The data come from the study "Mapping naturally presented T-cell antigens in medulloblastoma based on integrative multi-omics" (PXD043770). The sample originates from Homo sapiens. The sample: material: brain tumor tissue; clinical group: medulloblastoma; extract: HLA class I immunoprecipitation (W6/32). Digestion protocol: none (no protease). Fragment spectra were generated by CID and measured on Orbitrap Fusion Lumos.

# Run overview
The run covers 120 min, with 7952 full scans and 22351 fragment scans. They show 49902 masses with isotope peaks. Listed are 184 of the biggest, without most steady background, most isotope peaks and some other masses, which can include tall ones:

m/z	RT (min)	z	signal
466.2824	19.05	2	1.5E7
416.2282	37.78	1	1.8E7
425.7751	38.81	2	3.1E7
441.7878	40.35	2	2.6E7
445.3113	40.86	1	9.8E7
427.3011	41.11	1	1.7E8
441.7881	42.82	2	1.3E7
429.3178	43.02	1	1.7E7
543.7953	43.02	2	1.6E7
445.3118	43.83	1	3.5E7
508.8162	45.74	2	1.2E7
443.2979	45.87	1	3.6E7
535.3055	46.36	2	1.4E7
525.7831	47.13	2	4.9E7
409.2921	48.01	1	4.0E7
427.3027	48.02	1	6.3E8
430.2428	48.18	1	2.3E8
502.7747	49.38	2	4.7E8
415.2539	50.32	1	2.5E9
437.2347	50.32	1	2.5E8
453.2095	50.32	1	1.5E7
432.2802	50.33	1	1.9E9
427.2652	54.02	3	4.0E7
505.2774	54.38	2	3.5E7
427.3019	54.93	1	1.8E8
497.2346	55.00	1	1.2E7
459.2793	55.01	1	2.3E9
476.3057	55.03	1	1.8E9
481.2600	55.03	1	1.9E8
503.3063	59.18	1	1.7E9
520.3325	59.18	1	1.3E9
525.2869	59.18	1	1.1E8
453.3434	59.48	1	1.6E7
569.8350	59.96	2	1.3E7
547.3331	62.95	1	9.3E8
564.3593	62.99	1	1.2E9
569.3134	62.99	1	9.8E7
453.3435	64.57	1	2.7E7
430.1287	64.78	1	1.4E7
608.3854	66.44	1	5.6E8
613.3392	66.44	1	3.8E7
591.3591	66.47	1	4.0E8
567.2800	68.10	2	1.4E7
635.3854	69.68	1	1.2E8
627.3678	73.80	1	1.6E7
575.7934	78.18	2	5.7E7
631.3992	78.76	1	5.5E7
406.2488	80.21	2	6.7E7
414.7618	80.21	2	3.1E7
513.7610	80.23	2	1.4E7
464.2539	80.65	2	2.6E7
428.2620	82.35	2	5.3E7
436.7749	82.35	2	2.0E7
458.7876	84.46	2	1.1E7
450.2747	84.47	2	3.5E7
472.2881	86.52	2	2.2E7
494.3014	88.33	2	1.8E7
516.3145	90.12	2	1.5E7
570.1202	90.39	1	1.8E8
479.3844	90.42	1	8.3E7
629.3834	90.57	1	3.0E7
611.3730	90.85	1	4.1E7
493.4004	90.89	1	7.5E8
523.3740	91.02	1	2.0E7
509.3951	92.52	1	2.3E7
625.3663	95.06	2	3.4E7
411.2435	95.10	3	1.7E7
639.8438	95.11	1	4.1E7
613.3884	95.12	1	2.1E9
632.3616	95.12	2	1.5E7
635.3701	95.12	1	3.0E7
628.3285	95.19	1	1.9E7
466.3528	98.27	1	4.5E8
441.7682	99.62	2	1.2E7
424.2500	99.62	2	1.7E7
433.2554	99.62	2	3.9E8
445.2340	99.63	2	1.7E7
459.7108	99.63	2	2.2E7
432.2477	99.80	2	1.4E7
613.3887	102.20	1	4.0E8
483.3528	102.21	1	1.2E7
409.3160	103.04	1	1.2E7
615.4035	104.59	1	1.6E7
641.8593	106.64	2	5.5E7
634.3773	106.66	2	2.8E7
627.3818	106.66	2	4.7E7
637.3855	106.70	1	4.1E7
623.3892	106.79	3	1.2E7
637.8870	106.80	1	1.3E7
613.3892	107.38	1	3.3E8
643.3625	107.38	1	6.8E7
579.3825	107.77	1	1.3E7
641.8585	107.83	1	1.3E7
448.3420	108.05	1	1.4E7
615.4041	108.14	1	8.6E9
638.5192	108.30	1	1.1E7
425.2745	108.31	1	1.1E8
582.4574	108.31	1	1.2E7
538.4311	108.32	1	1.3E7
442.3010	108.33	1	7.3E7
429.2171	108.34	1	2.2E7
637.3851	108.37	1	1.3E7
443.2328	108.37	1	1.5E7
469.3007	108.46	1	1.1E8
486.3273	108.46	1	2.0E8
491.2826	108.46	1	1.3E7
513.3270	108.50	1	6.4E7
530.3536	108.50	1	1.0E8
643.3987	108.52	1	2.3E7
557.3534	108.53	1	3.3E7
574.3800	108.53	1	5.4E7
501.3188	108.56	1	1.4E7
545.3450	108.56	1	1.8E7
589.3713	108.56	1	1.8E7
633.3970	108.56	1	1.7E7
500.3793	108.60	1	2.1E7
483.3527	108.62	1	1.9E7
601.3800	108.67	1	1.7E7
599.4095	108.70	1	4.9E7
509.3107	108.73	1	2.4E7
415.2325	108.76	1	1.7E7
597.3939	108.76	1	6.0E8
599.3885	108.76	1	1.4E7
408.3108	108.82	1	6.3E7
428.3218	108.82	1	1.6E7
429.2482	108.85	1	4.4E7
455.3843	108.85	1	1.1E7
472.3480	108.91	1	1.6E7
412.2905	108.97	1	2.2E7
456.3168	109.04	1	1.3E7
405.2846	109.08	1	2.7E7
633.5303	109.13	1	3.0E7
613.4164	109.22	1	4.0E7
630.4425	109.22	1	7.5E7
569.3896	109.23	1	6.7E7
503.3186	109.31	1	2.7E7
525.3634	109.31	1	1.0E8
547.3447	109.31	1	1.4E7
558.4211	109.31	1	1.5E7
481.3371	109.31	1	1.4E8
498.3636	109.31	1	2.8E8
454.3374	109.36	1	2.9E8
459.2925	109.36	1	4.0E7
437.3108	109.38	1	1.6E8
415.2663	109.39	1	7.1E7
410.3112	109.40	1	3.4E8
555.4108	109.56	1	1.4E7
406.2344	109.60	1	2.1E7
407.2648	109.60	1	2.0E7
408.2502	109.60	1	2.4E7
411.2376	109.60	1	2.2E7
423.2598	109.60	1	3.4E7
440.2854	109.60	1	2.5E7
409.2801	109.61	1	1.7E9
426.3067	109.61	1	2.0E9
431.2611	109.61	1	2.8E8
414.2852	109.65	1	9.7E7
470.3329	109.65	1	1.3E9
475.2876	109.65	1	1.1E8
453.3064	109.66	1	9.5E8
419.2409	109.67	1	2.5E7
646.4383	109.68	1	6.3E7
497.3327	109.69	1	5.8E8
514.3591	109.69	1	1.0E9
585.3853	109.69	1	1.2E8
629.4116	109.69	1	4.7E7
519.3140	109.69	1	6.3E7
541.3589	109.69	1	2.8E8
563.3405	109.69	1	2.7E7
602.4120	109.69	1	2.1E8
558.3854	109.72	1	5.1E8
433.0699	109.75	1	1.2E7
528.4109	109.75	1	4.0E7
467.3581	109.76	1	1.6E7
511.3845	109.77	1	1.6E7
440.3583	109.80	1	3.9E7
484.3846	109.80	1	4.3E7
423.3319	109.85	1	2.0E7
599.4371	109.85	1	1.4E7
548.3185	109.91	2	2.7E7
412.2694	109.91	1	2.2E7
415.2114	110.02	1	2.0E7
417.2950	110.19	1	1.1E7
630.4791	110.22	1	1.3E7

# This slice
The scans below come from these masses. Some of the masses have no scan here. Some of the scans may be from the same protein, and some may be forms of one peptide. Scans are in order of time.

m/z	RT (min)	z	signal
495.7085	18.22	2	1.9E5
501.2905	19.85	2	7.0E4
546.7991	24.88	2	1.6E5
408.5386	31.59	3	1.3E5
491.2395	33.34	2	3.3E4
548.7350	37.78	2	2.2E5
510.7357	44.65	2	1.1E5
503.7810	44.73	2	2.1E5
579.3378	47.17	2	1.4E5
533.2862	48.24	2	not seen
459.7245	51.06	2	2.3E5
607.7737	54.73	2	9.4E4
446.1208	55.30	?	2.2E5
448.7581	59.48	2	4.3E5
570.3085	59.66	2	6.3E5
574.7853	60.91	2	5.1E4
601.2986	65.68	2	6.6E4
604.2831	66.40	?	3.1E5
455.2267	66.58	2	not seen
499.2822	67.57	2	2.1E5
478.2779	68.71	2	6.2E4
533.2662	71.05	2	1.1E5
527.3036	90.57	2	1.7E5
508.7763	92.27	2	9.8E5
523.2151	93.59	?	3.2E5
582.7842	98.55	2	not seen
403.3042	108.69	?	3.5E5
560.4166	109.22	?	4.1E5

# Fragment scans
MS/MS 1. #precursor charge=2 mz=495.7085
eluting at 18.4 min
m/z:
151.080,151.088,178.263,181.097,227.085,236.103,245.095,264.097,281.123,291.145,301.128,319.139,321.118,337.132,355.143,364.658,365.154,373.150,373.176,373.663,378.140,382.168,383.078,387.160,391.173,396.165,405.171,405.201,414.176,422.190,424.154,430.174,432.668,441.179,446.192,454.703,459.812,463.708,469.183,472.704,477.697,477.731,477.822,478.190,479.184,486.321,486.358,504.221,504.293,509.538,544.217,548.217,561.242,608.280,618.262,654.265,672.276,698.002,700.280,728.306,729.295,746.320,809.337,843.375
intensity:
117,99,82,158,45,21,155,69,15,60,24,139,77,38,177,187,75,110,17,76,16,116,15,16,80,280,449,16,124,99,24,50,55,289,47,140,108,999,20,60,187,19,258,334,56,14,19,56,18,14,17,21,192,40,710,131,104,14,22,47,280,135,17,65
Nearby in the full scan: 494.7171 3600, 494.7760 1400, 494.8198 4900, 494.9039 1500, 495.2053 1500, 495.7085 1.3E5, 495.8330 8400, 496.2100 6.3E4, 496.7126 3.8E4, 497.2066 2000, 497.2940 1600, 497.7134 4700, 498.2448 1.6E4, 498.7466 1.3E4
Assignments: 319.14 y2; 504.22 y4; 561.24 y5; 281.12 y5^2; 618.26 y6; 746.32 y7; 373.66 y7^2; 843.38 y8; 422.19 y8^2; 245.10 b2; 373.15 b3; 430.17 b4; 544.22 b6; 672.28 b7; 809.34 b8; 405.17 b8^2; 301.13 y2-H2O; 729.30 y7-NH3; 365.15 y7-NH3^2; 181.10 b2-CH4SO; 227.09 b2-H2O; 355.14 b3-H2O; 469.18 b5-H2O; 608.28 b7-CH4SO; 654.27 b7-H2O; 396.17 b8-H2O^2; 463.71 precursor-CH4SO^2
Candidates, best first: {"M(ox)PQGGGQHY": "99%"}
Protein: Protein SSXT (SS18, Q15532)

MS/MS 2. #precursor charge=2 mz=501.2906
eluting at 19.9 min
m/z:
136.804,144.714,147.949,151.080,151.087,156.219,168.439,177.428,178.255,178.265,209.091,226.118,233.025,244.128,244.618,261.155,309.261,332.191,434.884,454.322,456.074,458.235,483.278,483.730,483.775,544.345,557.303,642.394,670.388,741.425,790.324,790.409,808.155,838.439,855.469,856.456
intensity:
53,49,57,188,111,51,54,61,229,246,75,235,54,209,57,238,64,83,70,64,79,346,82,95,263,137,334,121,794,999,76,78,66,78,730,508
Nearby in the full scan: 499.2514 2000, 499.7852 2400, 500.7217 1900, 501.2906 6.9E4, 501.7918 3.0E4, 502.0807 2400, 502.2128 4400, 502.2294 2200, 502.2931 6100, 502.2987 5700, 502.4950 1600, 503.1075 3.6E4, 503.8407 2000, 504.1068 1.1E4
Assignments: 261.16 y2; 332.19 y3; 544.35 y5; 458.24 b4; 557.30 b5; 670.39 b6; 741.43 b7; 855.47 b8; 244.13 y2-NH3; 838.44 b8-NH3; 642.39 a6
Candidates, best first: {"RTAEVLANK": "99%"}
Protein: Cytoplasmic dynein 1 heavy chain 1 (DYNC1H1, Q14204)

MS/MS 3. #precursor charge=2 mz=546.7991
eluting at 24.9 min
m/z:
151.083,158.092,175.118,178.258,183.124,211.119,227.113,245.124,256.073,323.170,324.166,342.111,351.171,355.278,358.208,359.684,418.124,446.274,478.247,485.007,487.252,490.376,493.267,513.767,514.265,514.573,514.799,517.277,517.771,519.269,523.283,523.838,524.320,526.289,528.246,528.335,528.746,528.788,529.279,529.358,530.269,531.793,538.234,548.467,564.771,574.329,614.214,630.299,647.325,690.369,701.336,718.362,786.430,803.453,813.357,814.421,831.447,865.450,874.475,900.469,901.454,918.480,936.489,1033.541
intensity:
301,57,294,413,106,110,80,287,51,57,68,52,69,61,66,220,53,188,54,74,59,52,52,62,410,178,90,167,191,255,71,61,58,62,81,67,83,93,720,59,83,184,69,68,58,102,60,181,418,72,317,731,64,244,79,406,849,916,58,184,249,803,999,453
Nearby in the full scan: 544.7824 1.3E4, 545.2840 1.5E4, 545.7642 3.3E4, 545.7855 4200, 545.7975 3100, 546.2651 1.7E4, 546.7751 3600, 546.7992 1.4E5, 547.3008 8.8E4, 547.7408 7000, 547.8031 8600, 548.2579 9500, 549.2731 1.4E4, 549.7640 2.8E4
Assignments: 175.12 y1; 446.27 y4; 574.33 y5; 865.45 y7; 936.49 y8; 519.27 b4; 647.33 b5; 324.17 b5^2; 718.36 b6; 359.68 b6^2; 831.45 b7; 918.48 b8; 158.09 y1-NH3; 245.12 y2-NH3; 358.21 y3-NH3; 211.12 b2-NH3; 630.30 b5-NH3; 701.34 b6-NH3; 351.17 b6-NH3^2; 814.42 b7-NH3; 900.47 b8-H2O; 901.45 b8-NH3; 690.37 a6; 803.45 a7
Candidates, best first: {"RAYQQALSR": "99%"}
Protein: Perilipin-2 (PLIN2, Q99541)

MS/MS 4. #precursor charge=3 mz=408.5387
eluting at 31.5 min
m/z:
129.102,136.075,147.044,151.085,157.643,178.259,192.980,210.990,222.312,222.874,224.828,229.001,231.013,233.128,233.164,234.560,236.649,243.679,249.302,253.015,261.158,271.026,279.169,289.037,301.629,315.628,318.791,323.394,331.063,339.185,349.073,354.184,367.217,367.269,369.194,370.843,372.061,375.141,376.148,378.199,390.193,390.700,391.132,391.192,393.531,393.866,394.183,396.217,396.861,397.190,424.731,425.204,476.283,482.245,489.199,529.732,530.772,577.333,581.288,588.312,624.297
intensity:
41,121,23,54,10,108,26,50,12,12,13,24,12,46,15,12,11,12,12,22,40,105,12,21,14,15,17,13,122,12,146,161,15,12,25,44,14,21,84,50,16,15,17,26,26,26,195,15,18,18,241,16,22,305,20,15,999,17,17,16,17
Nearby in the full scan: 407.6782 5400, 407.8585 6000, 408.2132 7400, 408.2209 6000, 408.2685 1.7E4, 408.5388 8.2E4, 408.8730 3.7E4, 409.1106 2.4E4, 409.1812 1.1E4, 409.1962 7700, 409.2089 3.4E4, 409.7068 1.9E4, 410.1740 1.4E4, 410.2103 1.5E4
Assignments: 476.28 y4; 577.33 y5; 367.22 y6^2; 424.73 y7^2; 482.25 y8^2; 530.77 y9^2; 354.18 y9^3; 376.15 b3; 315.63 b5-NH3^2; 233.13 a2; 136.08 immonium Y
Candidates, best first: {"YPDDRTSRTL": "99%"}
Protein: Ras GTPase-activating protein nGAP (RASAL2, Q9UJF2)

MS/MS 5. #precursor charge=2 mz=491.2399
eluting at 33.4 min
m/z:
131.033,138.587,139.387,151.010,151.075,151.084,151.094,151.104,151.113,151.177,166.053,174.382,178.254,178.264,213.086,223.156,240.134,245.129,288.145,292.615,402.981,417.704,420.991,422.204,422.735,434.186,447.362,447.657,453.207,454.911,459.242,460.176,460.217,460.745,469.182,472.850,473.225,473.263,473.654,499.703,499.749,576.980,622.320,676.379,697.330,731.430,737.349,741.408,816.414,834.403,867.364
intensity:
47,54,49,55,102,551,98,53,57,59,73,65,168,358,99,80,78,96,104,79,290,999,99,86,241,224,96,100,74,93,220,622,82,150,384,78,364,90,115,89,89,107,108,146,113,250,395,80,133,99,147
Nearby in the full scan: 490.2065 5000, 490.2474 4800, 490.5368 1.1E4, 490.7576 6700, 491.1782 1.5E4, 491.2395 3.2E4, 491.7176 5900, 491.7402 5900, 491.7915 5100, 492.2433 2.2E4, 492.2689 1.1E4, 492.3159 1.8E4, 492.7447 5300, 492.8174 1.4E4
Assignments: 166.05 y1; 422.20 y3; 622.32 y5; 737.35 y6; 834.40 y7; 417.70 y7^2; 245.13 b2; 816.41 b7; 459.24 precursor-CH4SO^2
Candidates, best first: {"FPDTVKQM(ox)": "99%"}
Protein: BOS complex subunit NOMO2 (NOMO2, Q5JPE7) (or a close relative)

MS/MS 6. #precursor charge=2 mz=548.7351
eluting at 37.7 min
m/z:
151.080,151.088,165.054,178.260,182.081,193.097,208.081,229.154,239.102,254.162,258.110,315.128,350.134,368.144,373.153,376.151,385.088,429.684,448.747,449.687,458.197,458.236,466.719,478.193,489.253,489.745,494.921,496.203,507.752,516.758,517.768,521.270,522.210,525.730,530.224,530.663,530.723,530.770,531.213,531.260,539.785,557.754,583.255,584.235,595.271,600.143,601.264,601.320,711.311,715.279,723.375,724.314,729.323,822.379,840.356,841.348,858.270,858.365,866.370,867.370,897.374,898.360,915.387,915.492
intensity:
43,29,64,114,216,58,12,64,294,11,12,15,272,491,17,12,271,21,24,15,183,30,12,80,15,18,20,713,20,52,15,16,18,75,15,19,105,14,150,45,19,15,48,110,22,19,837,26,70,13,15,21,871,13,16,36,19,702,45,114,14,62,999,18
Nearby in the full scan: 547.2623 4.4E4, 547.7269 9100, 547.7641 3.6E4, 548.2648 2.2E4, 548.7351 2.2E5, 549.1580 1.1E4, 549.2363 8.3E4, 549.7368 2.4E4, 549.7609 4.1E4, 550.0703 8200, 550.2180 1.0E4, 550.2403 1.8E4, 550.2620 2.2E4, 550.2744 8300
Assignments: 182.08 y1; 239.10 y2; 368.14 y3; 496.20 y4; 595.27 y5; 724.31 y6; 373.15 b3; 601.26 b5; 729.32 b6; 858.37 b7; 915.39 b8; 350.13 y3-H2O; 478.19 y4-H2O; 583.26 b5-H2O; 584.24 b5-NH3; 711.31 b6-H2O; 840.36 b7-H2O; 897.37 b8-H2O; 898.36 b8-NH3; 258.11 internal-QE; 315.13 internal-QEG; 376.15 internal-M(ox)EV
Candidates, best first: {"QPM(ox)EVQEGY": "99%"}
Protein: Transcription intermediary factor 1-beta (TRIM28, Q13263)

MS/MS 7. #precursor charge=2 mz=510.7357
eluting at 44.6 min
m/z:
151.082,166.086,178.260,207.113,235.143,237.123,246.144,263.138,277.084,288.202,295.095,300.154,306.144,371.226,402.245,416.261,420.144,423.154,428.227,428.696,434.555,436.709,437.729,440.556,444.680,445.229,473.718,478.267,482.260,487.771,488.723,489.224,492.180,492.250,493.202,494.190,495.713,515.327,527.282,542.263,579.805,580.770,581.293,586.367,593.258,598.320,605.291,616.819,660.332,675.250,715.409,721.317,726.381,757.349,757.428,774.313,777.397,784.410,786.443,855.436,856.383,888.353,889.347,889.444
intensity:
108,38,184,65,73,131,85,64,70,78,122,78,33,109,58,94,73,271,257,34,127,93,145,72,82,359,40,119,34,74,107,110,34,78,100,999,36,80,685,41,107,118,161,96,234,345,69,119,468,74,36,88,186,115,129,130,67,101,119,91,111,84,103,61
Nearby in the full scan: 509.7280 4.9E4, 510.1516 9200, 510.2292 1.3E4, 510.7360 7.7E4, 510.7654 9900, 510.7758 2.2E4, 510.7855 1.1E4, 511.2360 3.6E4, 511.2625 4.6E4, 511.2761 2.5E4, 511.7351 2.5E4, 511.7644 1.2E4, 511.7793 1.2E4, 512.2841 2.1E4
Assignments: 295.10 y2; 423.15 y3; 494.19 y4; 593.26 y5; 721.32 y6; 300.15 b3; 527.28 b5; 598.32 b6; 726.38 b7; 277.08 y2-H2O; 581.29 b6-NH3
Candidates, best first: {"DALQVAQEM(ox)": "99%"}
Protein: Ras-related protein Rab-34 (RAB34, Q9BZG1)

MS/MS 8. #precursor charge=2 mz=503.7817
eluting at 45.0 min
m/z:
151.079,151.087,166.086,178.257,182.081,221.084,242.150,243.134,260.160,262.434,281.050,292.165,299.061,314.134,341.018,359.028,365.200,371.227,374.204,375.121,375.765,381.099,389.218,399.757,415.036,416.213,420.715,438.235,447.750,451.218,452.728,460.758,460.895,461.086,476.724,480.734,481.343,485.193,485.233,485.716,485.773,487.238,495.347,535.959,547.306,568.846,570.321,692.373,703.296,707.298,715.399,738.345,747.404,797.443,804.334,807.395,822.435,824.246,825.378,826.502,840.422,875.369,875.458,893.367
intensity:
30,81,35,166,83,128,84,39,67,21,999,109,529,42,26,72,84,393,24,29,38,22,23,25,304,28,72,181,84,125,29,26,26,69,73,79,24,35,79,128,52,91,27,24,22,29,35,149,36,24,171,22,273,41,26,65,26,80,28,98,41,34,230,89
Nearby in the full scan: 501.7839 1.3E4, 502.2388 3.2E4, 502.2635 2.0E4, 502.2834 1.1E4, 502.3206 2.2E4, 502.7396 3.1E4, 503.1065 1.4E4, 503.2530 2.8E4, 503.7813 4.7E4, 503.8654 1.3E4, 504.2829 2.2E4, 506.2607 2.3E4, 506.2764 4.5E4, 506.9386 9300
Assignments: 260.16 y2; 547.31 y5; 715.40 y7; 292.17 b2; 389.22 b3; 747.40 b7; 374.20 b7^2; 875.46 b8; 438.24 b8^2; 242.15 y2-H2O; 243.13 y2-NH3; 365.20 b7-H2O^2
Candidates, best first: {"KYPASTVQI": "99%"}
Protein: Nucleolar protein 56 (NOP56, O00567)
Apparently also in the isolation window: TPDPSRSVF [z=2] - 166.09 y1; 314.13 b3; 692.37 y6; 807.40 y7; 840.42 b8

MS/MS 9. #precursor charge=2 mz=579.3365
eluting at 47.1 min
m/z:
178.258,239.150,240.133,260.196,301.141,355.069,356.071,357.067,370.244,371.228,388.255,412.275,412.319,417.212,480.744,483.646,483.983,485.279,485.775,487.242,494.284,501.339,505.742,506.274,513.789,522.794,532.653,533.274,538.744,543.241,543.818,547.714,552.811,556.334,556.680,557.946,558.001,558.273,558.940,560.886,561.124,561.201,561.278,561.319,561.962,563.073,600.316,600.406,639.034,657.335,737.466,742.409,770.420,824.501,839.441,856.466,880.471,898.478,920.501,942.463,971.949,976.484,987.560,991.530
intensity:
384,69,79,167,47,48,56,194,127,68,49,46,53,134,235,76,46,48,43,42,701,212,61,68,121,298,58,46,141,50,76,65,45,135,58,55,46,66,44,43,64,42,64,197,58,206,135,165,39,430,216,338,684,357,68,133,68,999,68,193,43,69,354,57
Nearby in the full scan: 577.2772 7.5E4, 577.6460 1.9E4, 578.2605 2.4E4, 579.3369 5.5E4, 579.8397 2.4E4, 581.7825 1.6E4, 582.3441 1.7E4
Assignments: 260.20 y2; 388.26 y3; 501.34 y4; 600.41 y5; 737.47 y6; 824.50 y7; 987.56 y8; 494.28 y8^2; 543.82 y9^2; 657.34 b6; 770.42 b7; 898.48 b8; 513.79 b9^2; 370.24 y3-H2O; 371.23 y3-NH3; 485.28 y8-H2O^2; 485.78 y8-NH3^2; 880.47 b8-H2O
Candidates, best first: {"AVYSHVIQKL": "99%"}
Protein: L-serine dehydratase/L-threonine deaminase (SDS, P20132)

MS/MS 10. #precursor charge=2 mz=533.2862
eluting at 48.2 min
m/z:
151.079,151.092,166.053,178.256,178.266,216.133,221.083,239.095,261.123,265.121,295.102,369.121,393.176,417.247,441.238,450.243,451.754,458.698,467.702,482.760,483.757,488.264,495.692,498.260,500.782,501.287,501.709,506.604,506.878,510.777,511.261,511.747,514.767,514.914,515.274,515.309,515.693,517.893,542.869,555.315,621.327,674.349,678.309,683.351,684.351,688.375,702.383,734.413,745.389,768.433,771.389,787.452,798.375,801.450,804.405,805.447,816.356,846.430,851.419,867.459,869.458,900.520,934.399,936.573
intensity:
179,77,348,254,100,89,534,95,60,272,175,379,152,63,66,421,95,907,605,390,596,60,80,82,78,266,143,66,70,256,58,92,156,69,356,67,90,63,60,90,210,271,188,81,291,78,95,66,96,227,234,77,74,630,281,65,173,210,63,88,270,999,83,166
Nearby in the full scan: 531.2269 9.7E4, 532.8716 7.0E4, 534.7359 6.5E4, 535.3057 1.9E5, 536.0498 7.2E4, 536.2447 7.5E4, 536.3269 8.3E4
Assignments: 166.05 y1; 265.12 y2; 511.26 y4; 867.46 y7; 482.76 y8^2; 555.32 b5; 702.38 b6; 801.45 b7; 900.52 b8; 501.29 precursor-CH4SO^2
Candidates, best first: {"TPEKVFVVM(ox)": "99%"}
Protein: Serine/threonine-protein kinase D2 (PRKD2, Q9BZL6)

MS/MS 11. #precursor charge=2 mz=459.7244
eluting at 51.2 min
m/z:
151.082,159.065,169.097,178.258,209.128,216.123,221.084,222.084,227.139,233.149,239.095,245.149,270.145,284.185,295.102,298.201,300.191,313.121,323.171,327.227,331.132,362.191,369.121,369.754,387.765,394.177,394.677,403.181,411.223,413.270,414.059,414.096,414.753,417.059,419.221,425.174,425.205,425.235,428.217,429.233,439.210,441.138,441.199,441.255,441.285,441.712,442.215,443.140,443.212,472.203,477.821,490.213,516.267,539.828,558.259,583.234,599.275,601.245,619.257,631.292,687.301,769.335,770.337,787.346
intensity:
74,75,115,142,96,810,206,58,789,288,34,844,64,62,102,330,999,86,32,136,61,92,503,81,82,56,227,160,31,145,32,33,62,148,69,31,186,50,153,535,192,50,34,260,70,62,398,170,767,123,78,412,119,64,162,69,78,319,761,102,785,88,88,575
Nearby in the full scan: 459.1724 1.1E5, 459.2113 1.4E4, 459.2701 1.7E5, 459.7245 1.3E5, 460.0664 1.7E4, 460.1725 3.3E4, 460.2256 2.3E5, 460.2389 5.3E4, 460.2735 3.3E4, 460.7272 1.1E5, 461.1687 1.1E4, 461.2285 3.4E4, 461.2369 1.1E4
Assignments: 300.19 y3; 429.23 y4; 516.27 y5; 631.29 y6; 403.18 b4; 490.21 b5; 619.26 b6; 787.35 b8; 411.22 y4-H2O; 270.15 b3-H2O; 472.20 b5-H2O; 601.25 b6-H2O; 769.34 b8-H2O; 770.34 b8-H2O+i
Candidates, best first: {"SSIDSEPAL": "99%"}
Protein: BOS complex subunit NOMO2 (NOMO2, Q5JPE7) (or a close relative)

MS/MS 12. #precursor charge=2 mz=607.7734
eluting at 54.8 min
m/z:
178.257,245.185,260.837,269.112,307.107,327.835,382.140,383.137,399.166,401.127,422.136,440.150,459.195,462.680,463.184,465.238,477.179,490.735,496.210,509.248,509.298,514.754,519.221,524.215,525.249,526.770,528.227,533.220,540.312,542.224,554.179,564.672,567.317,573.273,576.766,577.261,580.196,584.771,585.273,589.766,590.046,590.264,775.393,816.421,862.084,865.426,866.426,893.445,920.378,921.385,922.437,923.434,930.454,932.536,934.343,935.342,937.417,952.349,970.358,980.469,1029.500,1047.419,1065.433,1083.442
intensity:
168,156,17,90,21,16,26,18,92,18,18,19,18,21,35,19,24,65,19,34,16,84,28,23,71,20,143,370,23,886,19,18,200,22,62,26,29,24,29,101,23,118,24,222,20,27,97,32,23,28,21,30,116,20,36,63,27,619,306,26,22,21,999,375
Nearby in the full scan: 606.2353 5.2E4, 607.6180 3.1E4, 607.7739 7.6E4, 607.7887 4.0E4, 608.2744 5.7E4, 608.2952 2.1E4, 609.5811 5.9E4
Assignments: 245.19 y2; 509.30 y4; 775.39 y6; 922.44 y7; 440.15 b3; 970.36 b7; 1083.44 b8; 542.22 b8^2; 422.14 b3-H2O; 952.35 b7-H2O; 1065.43 b8-H2O; 533.22 b8-H2O^2
Candidates, best first: {"EYM(ox)EHTYLI": "99%"}
Protein: Oxysterol-binding protein-related protein 1 (OSBPL1A, Q9BXW6)

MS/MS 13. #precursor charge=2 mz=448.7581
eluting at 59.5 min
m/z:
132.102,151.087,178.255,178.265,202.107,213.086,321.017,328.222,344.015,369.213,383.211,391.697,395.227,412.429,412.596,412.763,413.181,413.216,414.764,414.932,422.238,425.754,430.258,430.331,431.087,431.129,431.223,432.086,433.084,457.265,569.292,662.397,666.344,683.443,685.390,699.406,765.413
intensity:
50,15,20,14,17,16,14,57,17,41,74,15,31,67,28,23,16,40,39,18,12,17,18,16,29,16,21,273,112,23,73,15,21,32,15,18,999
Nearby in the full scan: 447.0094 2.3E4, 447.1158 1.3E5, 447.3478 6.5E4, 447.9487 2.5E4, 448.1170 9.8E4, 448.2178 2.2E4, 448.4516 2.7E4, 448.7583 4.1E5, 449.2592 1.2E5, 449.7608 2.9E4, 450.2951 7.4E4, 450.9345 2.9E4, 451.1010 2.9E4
Assignments: 132.10 y1; 328.22 y3; 457.27 y4; 569.29 b6; 666.34 b7; 765.41 b8; 422.24 b5-H2O
Candidates, best first: {"LPAASEPVI": "95%"}
Protein: Reticulon-4 (RTN4, Q9NQC3)

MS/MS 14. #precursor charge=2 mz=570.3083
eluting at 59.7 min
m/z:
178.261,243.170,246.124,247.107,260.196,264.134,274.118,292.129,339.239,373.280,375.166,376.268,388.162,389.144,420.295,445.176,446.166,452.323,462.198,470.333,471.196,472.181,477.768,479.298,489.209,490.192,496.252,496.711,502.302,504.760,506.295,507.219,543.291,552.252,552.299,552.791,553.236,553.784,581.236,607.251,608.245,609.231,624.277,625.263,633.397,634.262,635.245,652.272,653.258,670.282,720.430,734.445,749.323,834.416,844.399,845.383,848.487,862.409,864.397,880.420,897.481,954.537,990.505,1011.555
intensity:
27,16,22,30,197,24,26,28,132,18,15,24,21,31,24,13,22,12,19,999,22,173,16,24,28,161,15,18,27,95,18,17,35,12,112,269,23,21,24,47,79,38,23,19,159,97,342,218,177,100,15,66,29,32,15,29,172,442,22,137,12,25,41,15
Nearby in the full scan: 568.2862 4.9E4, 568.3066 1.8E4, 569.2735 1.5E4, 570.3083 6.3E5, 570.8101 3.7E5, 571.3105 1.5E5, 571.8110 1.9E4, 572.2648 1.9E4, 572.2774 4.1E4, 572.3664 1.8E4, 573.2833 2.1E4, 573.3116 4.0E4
Assignments: 260.20 y2; 373.28 y3; 470.33 y4; 633.40 y5; 734.45 y6; 848.49 y7; 1011.56 y8; 292.13 b2; 507.22 b4; 670.28 b5; 880.42 b7; 504.76 b8^2; 243.17 y2-NH3; 452.32 y4-H2O; 274.12 b2-H2O; 388.16 b3-H2O; 389.14 b3-NH3; 489.21 b4-H2O; 490.19 b4-NH3; 652.27 b5-H2O; 653.26 b5-NH3; 749.32 b6-H2O; 862.41 b7-H2O; 990.51 b8-H2O; 496.25 b8-NH3^2; 264.13 a2; 339.24 internal-PIK; 502.30 internal-YPIK
Candidates, best first: {"QYNTYPIKL": "99%"}
Protein: Protein transport protein Sec61 subunit alpha isoform 1 (SEC61A1, P61619)

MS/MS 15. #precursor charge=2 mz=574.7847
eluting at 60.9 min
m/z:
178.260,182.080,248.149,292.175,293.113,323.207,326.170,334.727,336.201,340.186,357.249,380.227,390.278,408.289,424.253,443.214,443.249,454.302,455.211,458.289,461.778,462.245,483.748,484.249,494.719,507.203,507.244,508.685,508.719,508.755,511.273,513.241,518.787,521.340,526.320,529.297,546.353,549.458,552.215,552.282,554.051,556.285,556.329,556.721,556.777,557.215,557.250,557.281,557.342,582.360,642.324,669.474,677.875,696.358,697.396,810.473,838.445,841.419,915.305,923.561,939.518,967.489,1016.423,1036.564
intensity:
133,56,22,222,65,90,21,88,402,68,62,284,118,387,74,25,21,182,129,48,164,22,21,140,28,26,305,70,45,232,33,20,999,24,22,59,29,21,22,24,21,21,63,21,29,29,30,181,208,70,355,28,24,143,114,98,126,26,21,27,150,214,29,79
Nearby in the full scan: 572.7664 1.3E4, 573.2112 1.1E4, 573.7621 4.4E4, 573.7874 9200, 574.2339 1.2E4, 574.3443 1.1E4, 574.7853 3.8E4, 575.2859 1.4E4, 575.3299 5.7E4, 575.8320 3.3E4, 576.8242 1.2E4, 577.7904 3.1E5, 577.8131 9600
Assignments: 182.08 y1; 507.24 y4; 642.32 b5; 838.45 b7; 967.49 b8; 484.25 b8^2; 293.11 y2-H2O
Candidates, best first: {"HVYEIPVEY": "40%", "other": "60%"}
Protein: Pyroglutamyl-peptidase 1 (PGPEP1, Q9NXJ5), if the peptide is right
Apparently also in the isolation window: IPELDQPPKL [z=2] - 340.19 b3; 357.25 y3; 454.30 y4; 582.36 y5; 696.36 b6; 810.47 y7; 939.52 y8; 1036.56 y9

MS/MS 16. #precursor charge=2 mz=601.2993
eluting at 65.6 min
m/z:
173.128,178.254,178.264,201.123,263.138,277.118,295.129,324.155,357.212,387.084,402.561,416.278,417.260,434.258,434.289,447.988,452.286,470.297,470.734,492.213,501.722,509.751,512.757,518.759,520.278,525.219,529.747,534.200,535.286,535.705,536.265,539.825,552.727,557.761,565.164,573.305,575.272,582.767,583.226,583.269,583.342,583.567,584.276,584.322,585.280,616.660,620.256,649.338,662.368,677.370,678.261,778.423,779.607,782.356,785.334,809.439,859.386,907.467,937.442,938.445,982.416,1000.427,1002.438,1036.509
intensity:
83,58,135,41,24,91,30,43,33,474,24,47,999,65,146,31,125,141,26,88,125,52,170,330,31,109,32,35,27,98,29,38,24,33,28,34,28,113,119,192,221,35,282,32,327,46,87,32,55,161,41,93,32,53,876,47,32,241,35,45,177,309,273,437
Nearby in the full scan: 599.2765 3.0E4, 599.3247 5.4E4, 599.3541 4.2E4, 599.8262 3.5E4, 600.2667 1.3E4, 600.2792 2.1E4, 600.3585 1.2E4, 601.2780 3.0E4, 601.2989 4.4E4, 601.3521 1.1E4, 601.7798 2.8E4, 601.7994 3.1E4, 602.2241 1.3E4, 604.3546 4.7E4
Assignments: 295.13 y2; 525.22 y4; 785.33 y6; 417.26 b3; 677.37 b5; 778.42 b6; 907.47 b7; 1036.51 b8; 518.76 b8^2; 277.12 y2-H2O; 509.75 b8-H2O^2; 620.26 internal-PYTEE
Candidates, best first: {"RFIPYTEEF": "99%"}
Protein: SEC23-interacting protein (SEC23IP, Q9Y6Y8)

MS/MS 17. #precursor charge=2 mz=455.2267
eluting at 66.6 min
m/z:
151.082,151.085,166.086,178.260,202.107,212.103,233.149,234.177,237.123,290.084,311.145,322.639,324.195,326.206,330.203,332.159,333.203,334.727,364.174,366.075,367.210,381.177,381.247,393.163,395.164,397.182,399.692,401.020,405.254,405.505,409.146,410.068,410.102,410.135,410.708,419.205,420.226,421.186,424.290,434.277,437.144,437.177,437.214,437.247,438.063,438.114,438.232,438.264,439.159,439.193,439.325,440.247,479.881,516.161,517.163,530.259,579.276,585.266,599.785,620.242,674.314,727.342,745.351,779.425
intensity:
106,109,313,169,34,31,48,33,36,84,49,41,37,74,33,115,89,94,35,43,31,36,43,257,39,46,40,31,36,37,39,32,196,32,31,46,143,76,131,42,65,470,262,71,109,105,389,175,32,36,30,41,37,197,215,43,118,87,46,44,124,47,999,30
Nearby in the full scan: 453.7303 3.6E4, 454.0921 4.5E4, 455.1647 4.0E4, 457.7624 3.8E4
Assignments: 332.16 b3; 530.26 b5; 674.31 b7; 745.35 b8; 727.34 b8-H2O
Candidates, best first: {"SPFPTGSAF-(amid)": "90%"}
Protein: Integrin alpha-IIb (ITGA2B, P08514)

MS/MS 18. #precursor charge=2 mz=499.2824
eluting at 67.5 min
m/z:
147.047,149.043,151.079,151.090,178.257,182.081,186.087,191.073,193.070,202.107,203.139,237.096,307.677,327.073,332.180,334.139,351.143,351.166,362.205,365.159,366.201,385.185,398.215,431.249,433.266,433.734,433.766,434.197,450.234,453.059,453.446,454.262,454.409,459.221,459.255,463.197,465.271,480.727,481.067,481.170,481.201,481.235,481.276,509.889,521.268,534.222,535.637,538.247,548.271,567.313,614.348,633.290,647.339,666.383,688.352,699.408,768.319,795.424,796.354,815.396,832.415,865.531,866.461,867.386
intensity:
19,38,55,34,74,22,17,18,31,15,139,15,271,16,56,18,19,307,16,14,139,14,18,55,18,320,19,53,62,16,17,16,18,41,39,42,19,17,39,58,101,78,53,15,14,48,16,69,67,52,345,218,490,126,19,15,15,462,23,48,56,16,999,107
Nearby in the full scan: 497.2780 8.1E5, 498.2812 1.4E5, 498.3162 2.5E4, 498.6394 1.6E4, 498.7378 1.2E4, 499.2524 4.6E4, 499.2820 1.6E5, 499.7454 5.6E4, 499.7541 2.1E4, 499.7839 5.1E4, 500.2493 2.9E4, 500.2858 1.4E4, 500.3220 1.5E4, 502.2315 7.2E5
Assignments: 203.14 y2; 332.18 y3; 431.25 y4; 688.35 y6; 567.31 b5; 666.38 b6; 795.42 b7; 866.46 b8
Candidates, best first: {"VPLEQVEAL": "99%"}
Protein: Uveal autoantigen with coiled-coil domains and ankyrin repeats (UACA, Q9BZF9)
Apparently also in the isolation window: VYVDAVGQF [z=2] - 351.17 y3; 362.21 b3; 450.23 y4; 521.27 y5; 548.27 b5; 647.34 b6; 832.42 b8

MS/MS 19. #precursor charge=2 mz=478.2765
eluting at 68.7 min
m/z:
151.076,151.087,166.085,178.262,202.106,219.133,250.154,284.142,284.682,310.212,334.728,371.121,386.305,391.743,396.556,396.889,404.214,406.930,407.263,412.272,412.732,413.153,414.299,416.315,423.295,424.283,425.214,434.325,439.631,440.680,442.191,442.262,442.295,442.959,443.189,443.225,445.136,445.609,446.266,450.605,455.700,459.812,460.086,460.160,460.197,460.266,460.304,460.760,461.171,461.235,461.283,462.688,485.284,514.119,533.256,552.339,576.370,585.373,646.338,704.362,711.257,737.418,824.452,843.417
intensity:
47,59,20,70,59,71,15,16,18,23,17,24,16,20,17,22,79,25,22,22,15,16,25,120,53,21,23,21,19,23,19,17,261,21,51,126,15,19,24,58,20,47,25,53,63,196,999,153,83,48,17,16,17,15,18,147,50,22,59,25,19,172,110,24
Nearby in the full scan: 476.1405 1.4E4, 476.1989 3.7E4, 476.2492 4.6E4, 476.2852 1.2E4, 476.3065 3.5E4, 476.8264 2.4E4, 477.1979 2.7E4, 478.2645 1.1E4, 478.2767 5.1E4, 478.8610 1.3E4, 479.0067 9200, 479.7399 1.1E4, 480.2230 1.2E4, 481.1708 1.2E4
Assignments: 219.13 y2; 404.21 y4; 533.26 y5; 646.34 y6; 310.21 b3; 423.30 b4; 552.34 b5; 737.42 b7; 824.45 b8
Candidates, best first: {"LPVLEGQSL": "99%"}
Protein: Sialic acid-binding Ig-like lectin 10 (SIGLEC10, Q96LC7) (or a close relative)

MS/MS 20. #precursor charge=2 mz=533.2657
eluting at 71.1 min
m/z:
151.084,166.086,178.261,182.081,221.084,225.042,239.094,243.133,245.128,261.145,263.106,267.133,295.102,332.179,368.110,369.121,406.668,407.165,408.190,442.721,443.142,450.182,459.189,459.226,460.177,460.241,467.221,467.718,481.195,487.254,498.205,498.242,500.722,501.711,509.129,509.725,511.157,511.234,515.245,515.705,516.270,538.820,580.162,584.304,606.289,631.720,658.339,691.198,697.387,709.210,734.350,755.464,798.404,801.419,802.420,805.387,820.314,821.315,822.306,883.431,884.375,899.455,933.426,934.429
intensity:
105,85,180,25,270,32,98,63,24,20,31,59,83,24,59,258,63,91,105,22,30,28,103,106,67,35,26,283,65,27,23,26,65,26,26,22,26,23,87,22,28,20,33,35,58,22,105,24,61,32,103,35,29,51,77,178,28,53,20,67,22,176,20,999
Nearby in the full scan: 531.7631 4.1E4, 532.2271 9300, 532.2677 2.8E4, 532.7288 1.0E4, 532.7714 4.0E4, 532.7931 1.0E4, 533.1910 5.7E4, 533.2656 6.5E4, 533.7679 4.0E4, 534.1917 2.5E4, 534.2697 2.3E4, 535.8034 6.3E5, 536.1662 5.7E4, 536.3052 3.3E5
Assignments: 261.15 y2; 332.18 y3; 460.24 y4; 658.34 y6; 245.13 b2; 408.19 b3; 606.29 b5; 734.35 b6; 805.39 b7; 934.43 b8; 243.13 y2-H2O; 459.23 internal-PYPT
Candidates, best first: {"FPYPTQAEL": "99%"}
Protein: Zinc fingers and homeoboxes protein 2 (ZHX2, Q9Y6X8)

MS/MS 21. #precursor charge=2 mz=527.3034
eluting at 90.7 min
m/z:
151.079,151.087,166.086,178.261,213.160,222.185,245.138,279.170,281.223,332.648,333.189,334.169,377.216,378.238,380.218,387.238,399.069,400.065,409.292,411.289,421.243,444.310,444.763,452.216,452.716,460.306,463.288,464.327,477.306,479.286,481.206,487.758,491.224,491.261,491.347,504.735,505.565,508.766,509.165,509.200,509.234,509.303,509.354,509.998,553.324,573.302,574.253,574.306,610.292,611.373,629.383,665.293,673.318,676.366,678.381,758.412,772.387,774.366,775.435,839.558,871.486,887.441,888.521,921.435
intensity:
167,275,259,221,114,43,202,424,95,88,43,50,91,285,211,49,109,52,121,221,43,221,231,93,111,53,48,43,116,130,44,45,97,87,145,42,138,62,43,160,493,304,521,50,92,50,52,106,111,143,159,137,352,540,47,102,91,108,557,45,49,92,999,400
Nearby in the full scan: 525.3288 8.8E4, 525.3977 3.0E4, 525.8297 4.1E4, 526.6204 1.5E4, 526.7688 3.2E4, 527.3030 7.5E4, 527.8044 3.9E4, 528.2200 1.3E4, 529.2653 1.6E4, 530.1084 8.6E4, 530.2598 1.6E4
Assignments: 166.09 y1; 279.17 y2; 378.24 y3; 477.31 y4; 678.38 y6; 676.37 b6; 775.44 b7; 888.52 b8; 758.41 b7-NH3; 871.49 b8-NH3
Candidates, best first: {"VYLSNVVLF": "99%"}
Protein: Solute carrier family 12 member 6 (SLC12A6, Q9UHW9)

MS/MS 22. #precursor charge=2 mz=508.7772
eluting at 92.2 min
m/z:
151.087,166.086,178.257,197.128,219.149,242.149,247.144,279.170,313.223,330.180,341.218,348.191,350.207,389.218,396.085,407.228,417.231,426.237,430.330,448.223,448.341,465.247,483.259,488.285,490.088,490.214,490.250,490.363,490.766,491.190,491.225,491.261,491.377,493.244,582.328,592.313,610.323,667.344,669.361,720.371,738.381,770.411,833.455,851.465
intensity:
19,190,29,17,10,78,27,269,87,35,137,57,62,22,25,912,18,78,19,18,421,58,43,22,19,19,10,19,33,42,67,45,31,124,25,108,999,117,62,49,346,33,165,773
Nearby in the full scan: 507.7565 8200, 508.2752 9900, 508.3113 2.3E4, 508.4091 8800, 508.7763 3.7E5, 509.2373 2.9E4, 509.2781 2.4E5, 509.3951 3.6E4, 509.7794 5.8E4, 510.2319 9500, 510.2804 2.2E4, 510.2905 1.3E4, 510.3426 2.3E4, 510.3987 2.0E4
Assignments: 166.09 y1; 279.17 y2; 350.21 y3; 407.23 y4; 669.36 y6; 770.41 y7; 247.14 b2; 348.19 b3; 610.32 b5; 667.34 b6; 738.38 b7; 851.47 b8; 389.22 y4-H2O; 330.18 b3-H2O; 493.24 b4-H2O; 592.31 b5-H2O; 720.37 b7-H2O; 833.46 b8-H2O; 219.15 a2; 582.33 a5; 242.15 internal-GAL; 341.22 internal-VGAL
Candidates, best first: {"VFTYVGALF": "99%"}
Protein: Reticulon-4 (RTN4, Q9NQC3)

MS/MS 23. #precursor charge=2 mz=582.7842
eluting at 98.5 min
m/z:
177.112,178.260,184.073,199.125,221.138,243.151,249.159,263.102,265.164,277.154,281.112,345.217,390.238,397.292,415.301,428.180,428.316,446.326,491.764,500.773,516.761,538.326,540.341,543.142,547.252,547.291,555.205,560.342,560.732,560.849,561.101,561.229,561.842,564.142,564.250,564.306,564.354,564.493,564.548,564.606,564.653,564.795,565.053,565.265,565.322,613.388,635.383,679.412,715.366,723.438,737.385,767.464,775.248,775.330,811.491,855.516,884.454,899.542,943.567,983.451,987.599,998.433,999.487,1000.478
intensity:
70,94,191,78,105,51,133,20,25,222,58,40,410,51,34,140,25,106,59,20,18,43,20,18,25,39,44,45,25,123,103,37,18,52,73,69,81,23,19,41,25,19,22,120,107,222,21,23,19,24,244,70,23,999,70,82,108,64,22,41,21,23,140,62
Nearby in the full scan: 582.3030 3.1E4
Assignments: 281.11 y2; 428.18 y3; 775.33 y6; 277.15 b2; 390.24 b3; 737.39 b6; 884.45 b7; 999.49 b8; 263.10 y2-H2O; 249.16 a2
Candidates, best first: {"IYIPSYFDF": "99%"}
Protein: U3 small nucleolar RNA-associated protein 25 homolog (UTP25, Q68CQ4)

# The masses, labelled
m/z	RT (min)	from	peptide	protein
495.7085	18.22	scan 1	M(ox)PQGGGQHY	SS18
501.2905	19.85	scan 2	RTAEVLANK	DYNC1H1
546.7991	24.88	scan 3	RAYQQALSR	PLIN2
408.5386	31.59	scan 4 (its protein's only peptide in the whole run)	YPDDRTSRTL	RASAL2 (rests on one peptide)
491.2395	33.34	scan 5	FPDTVKQM(ox)	NOMO2 (or a close relative)
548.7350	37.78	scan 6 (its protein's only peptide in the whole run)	QPM(ox)EVQEGY	TRIM28 (rests on one peptide)
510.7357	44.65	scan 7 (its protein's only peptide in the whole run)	DALQVAQEM(ox)	RAB34 (rests on one peptide)
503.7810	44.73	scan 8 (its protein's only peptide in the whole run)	KYPASTVQI	NOP56 (rests on one peptide)
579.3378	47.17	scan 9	AVYSHVIQKL	SDS
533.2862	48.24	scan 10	TPEKVFVVM(ox)	PRKD2
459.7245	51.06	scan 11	SSIDSEPAL	NOMO2 (or a close relative)
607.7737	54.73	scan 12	EYM(ox)EHTYLI	OSBPL1A
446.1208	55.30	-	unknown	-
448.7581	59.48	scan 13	LPAASEPVI	RTN4
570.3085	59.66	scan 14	QYNTYPIKL	SEC61A1
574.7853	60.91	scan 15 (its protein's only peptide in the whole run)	HVYEIPVEY (only a guess)	PGPEP1, if the peptide is right (rests on one peptide)
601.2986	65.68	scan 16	RFIPYTEEF	SEC23IP
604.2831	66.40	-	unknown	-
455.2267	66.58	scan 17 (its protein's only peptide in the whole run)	SPFPTGSAF-(amid)	ITGA2B (rests on one peptide)
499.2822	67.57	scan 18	VPLEQVEAL	UACA
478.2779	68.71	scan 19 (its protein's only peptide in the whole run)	LPVLEGQSL	SIGLEC10 (or a close relative) (rests on one peptide)
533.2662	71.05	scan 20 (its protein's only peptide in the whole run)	FPYPTQAEL	ZHX2 (rests on one peptide)
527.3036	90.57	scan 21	VYLSNVVLF	SLC12A6
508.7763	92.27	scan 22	VFTYVGALF	RTN4
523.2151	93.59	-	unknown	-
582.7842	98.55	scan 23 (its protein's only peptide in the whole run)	IYIPSYFDF	UTP25 (rests on one peptide)
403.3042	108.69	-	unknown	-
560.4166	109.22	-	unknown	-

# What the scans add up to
- Scans 5 and 11: 2 peptides of BOS complex subunit NOMO2 (NOMO2, Q5JPE7). These scans cover residues 419-426 and 686-694 of its 1267 residues. Each could also come from a close relative.
- Scans 13 and 22: 2 peptides of Reticulon-4 (RTN4, Q9NQC3). These scans cover residues 192-200 and 1127-1135 of its 1192 residues.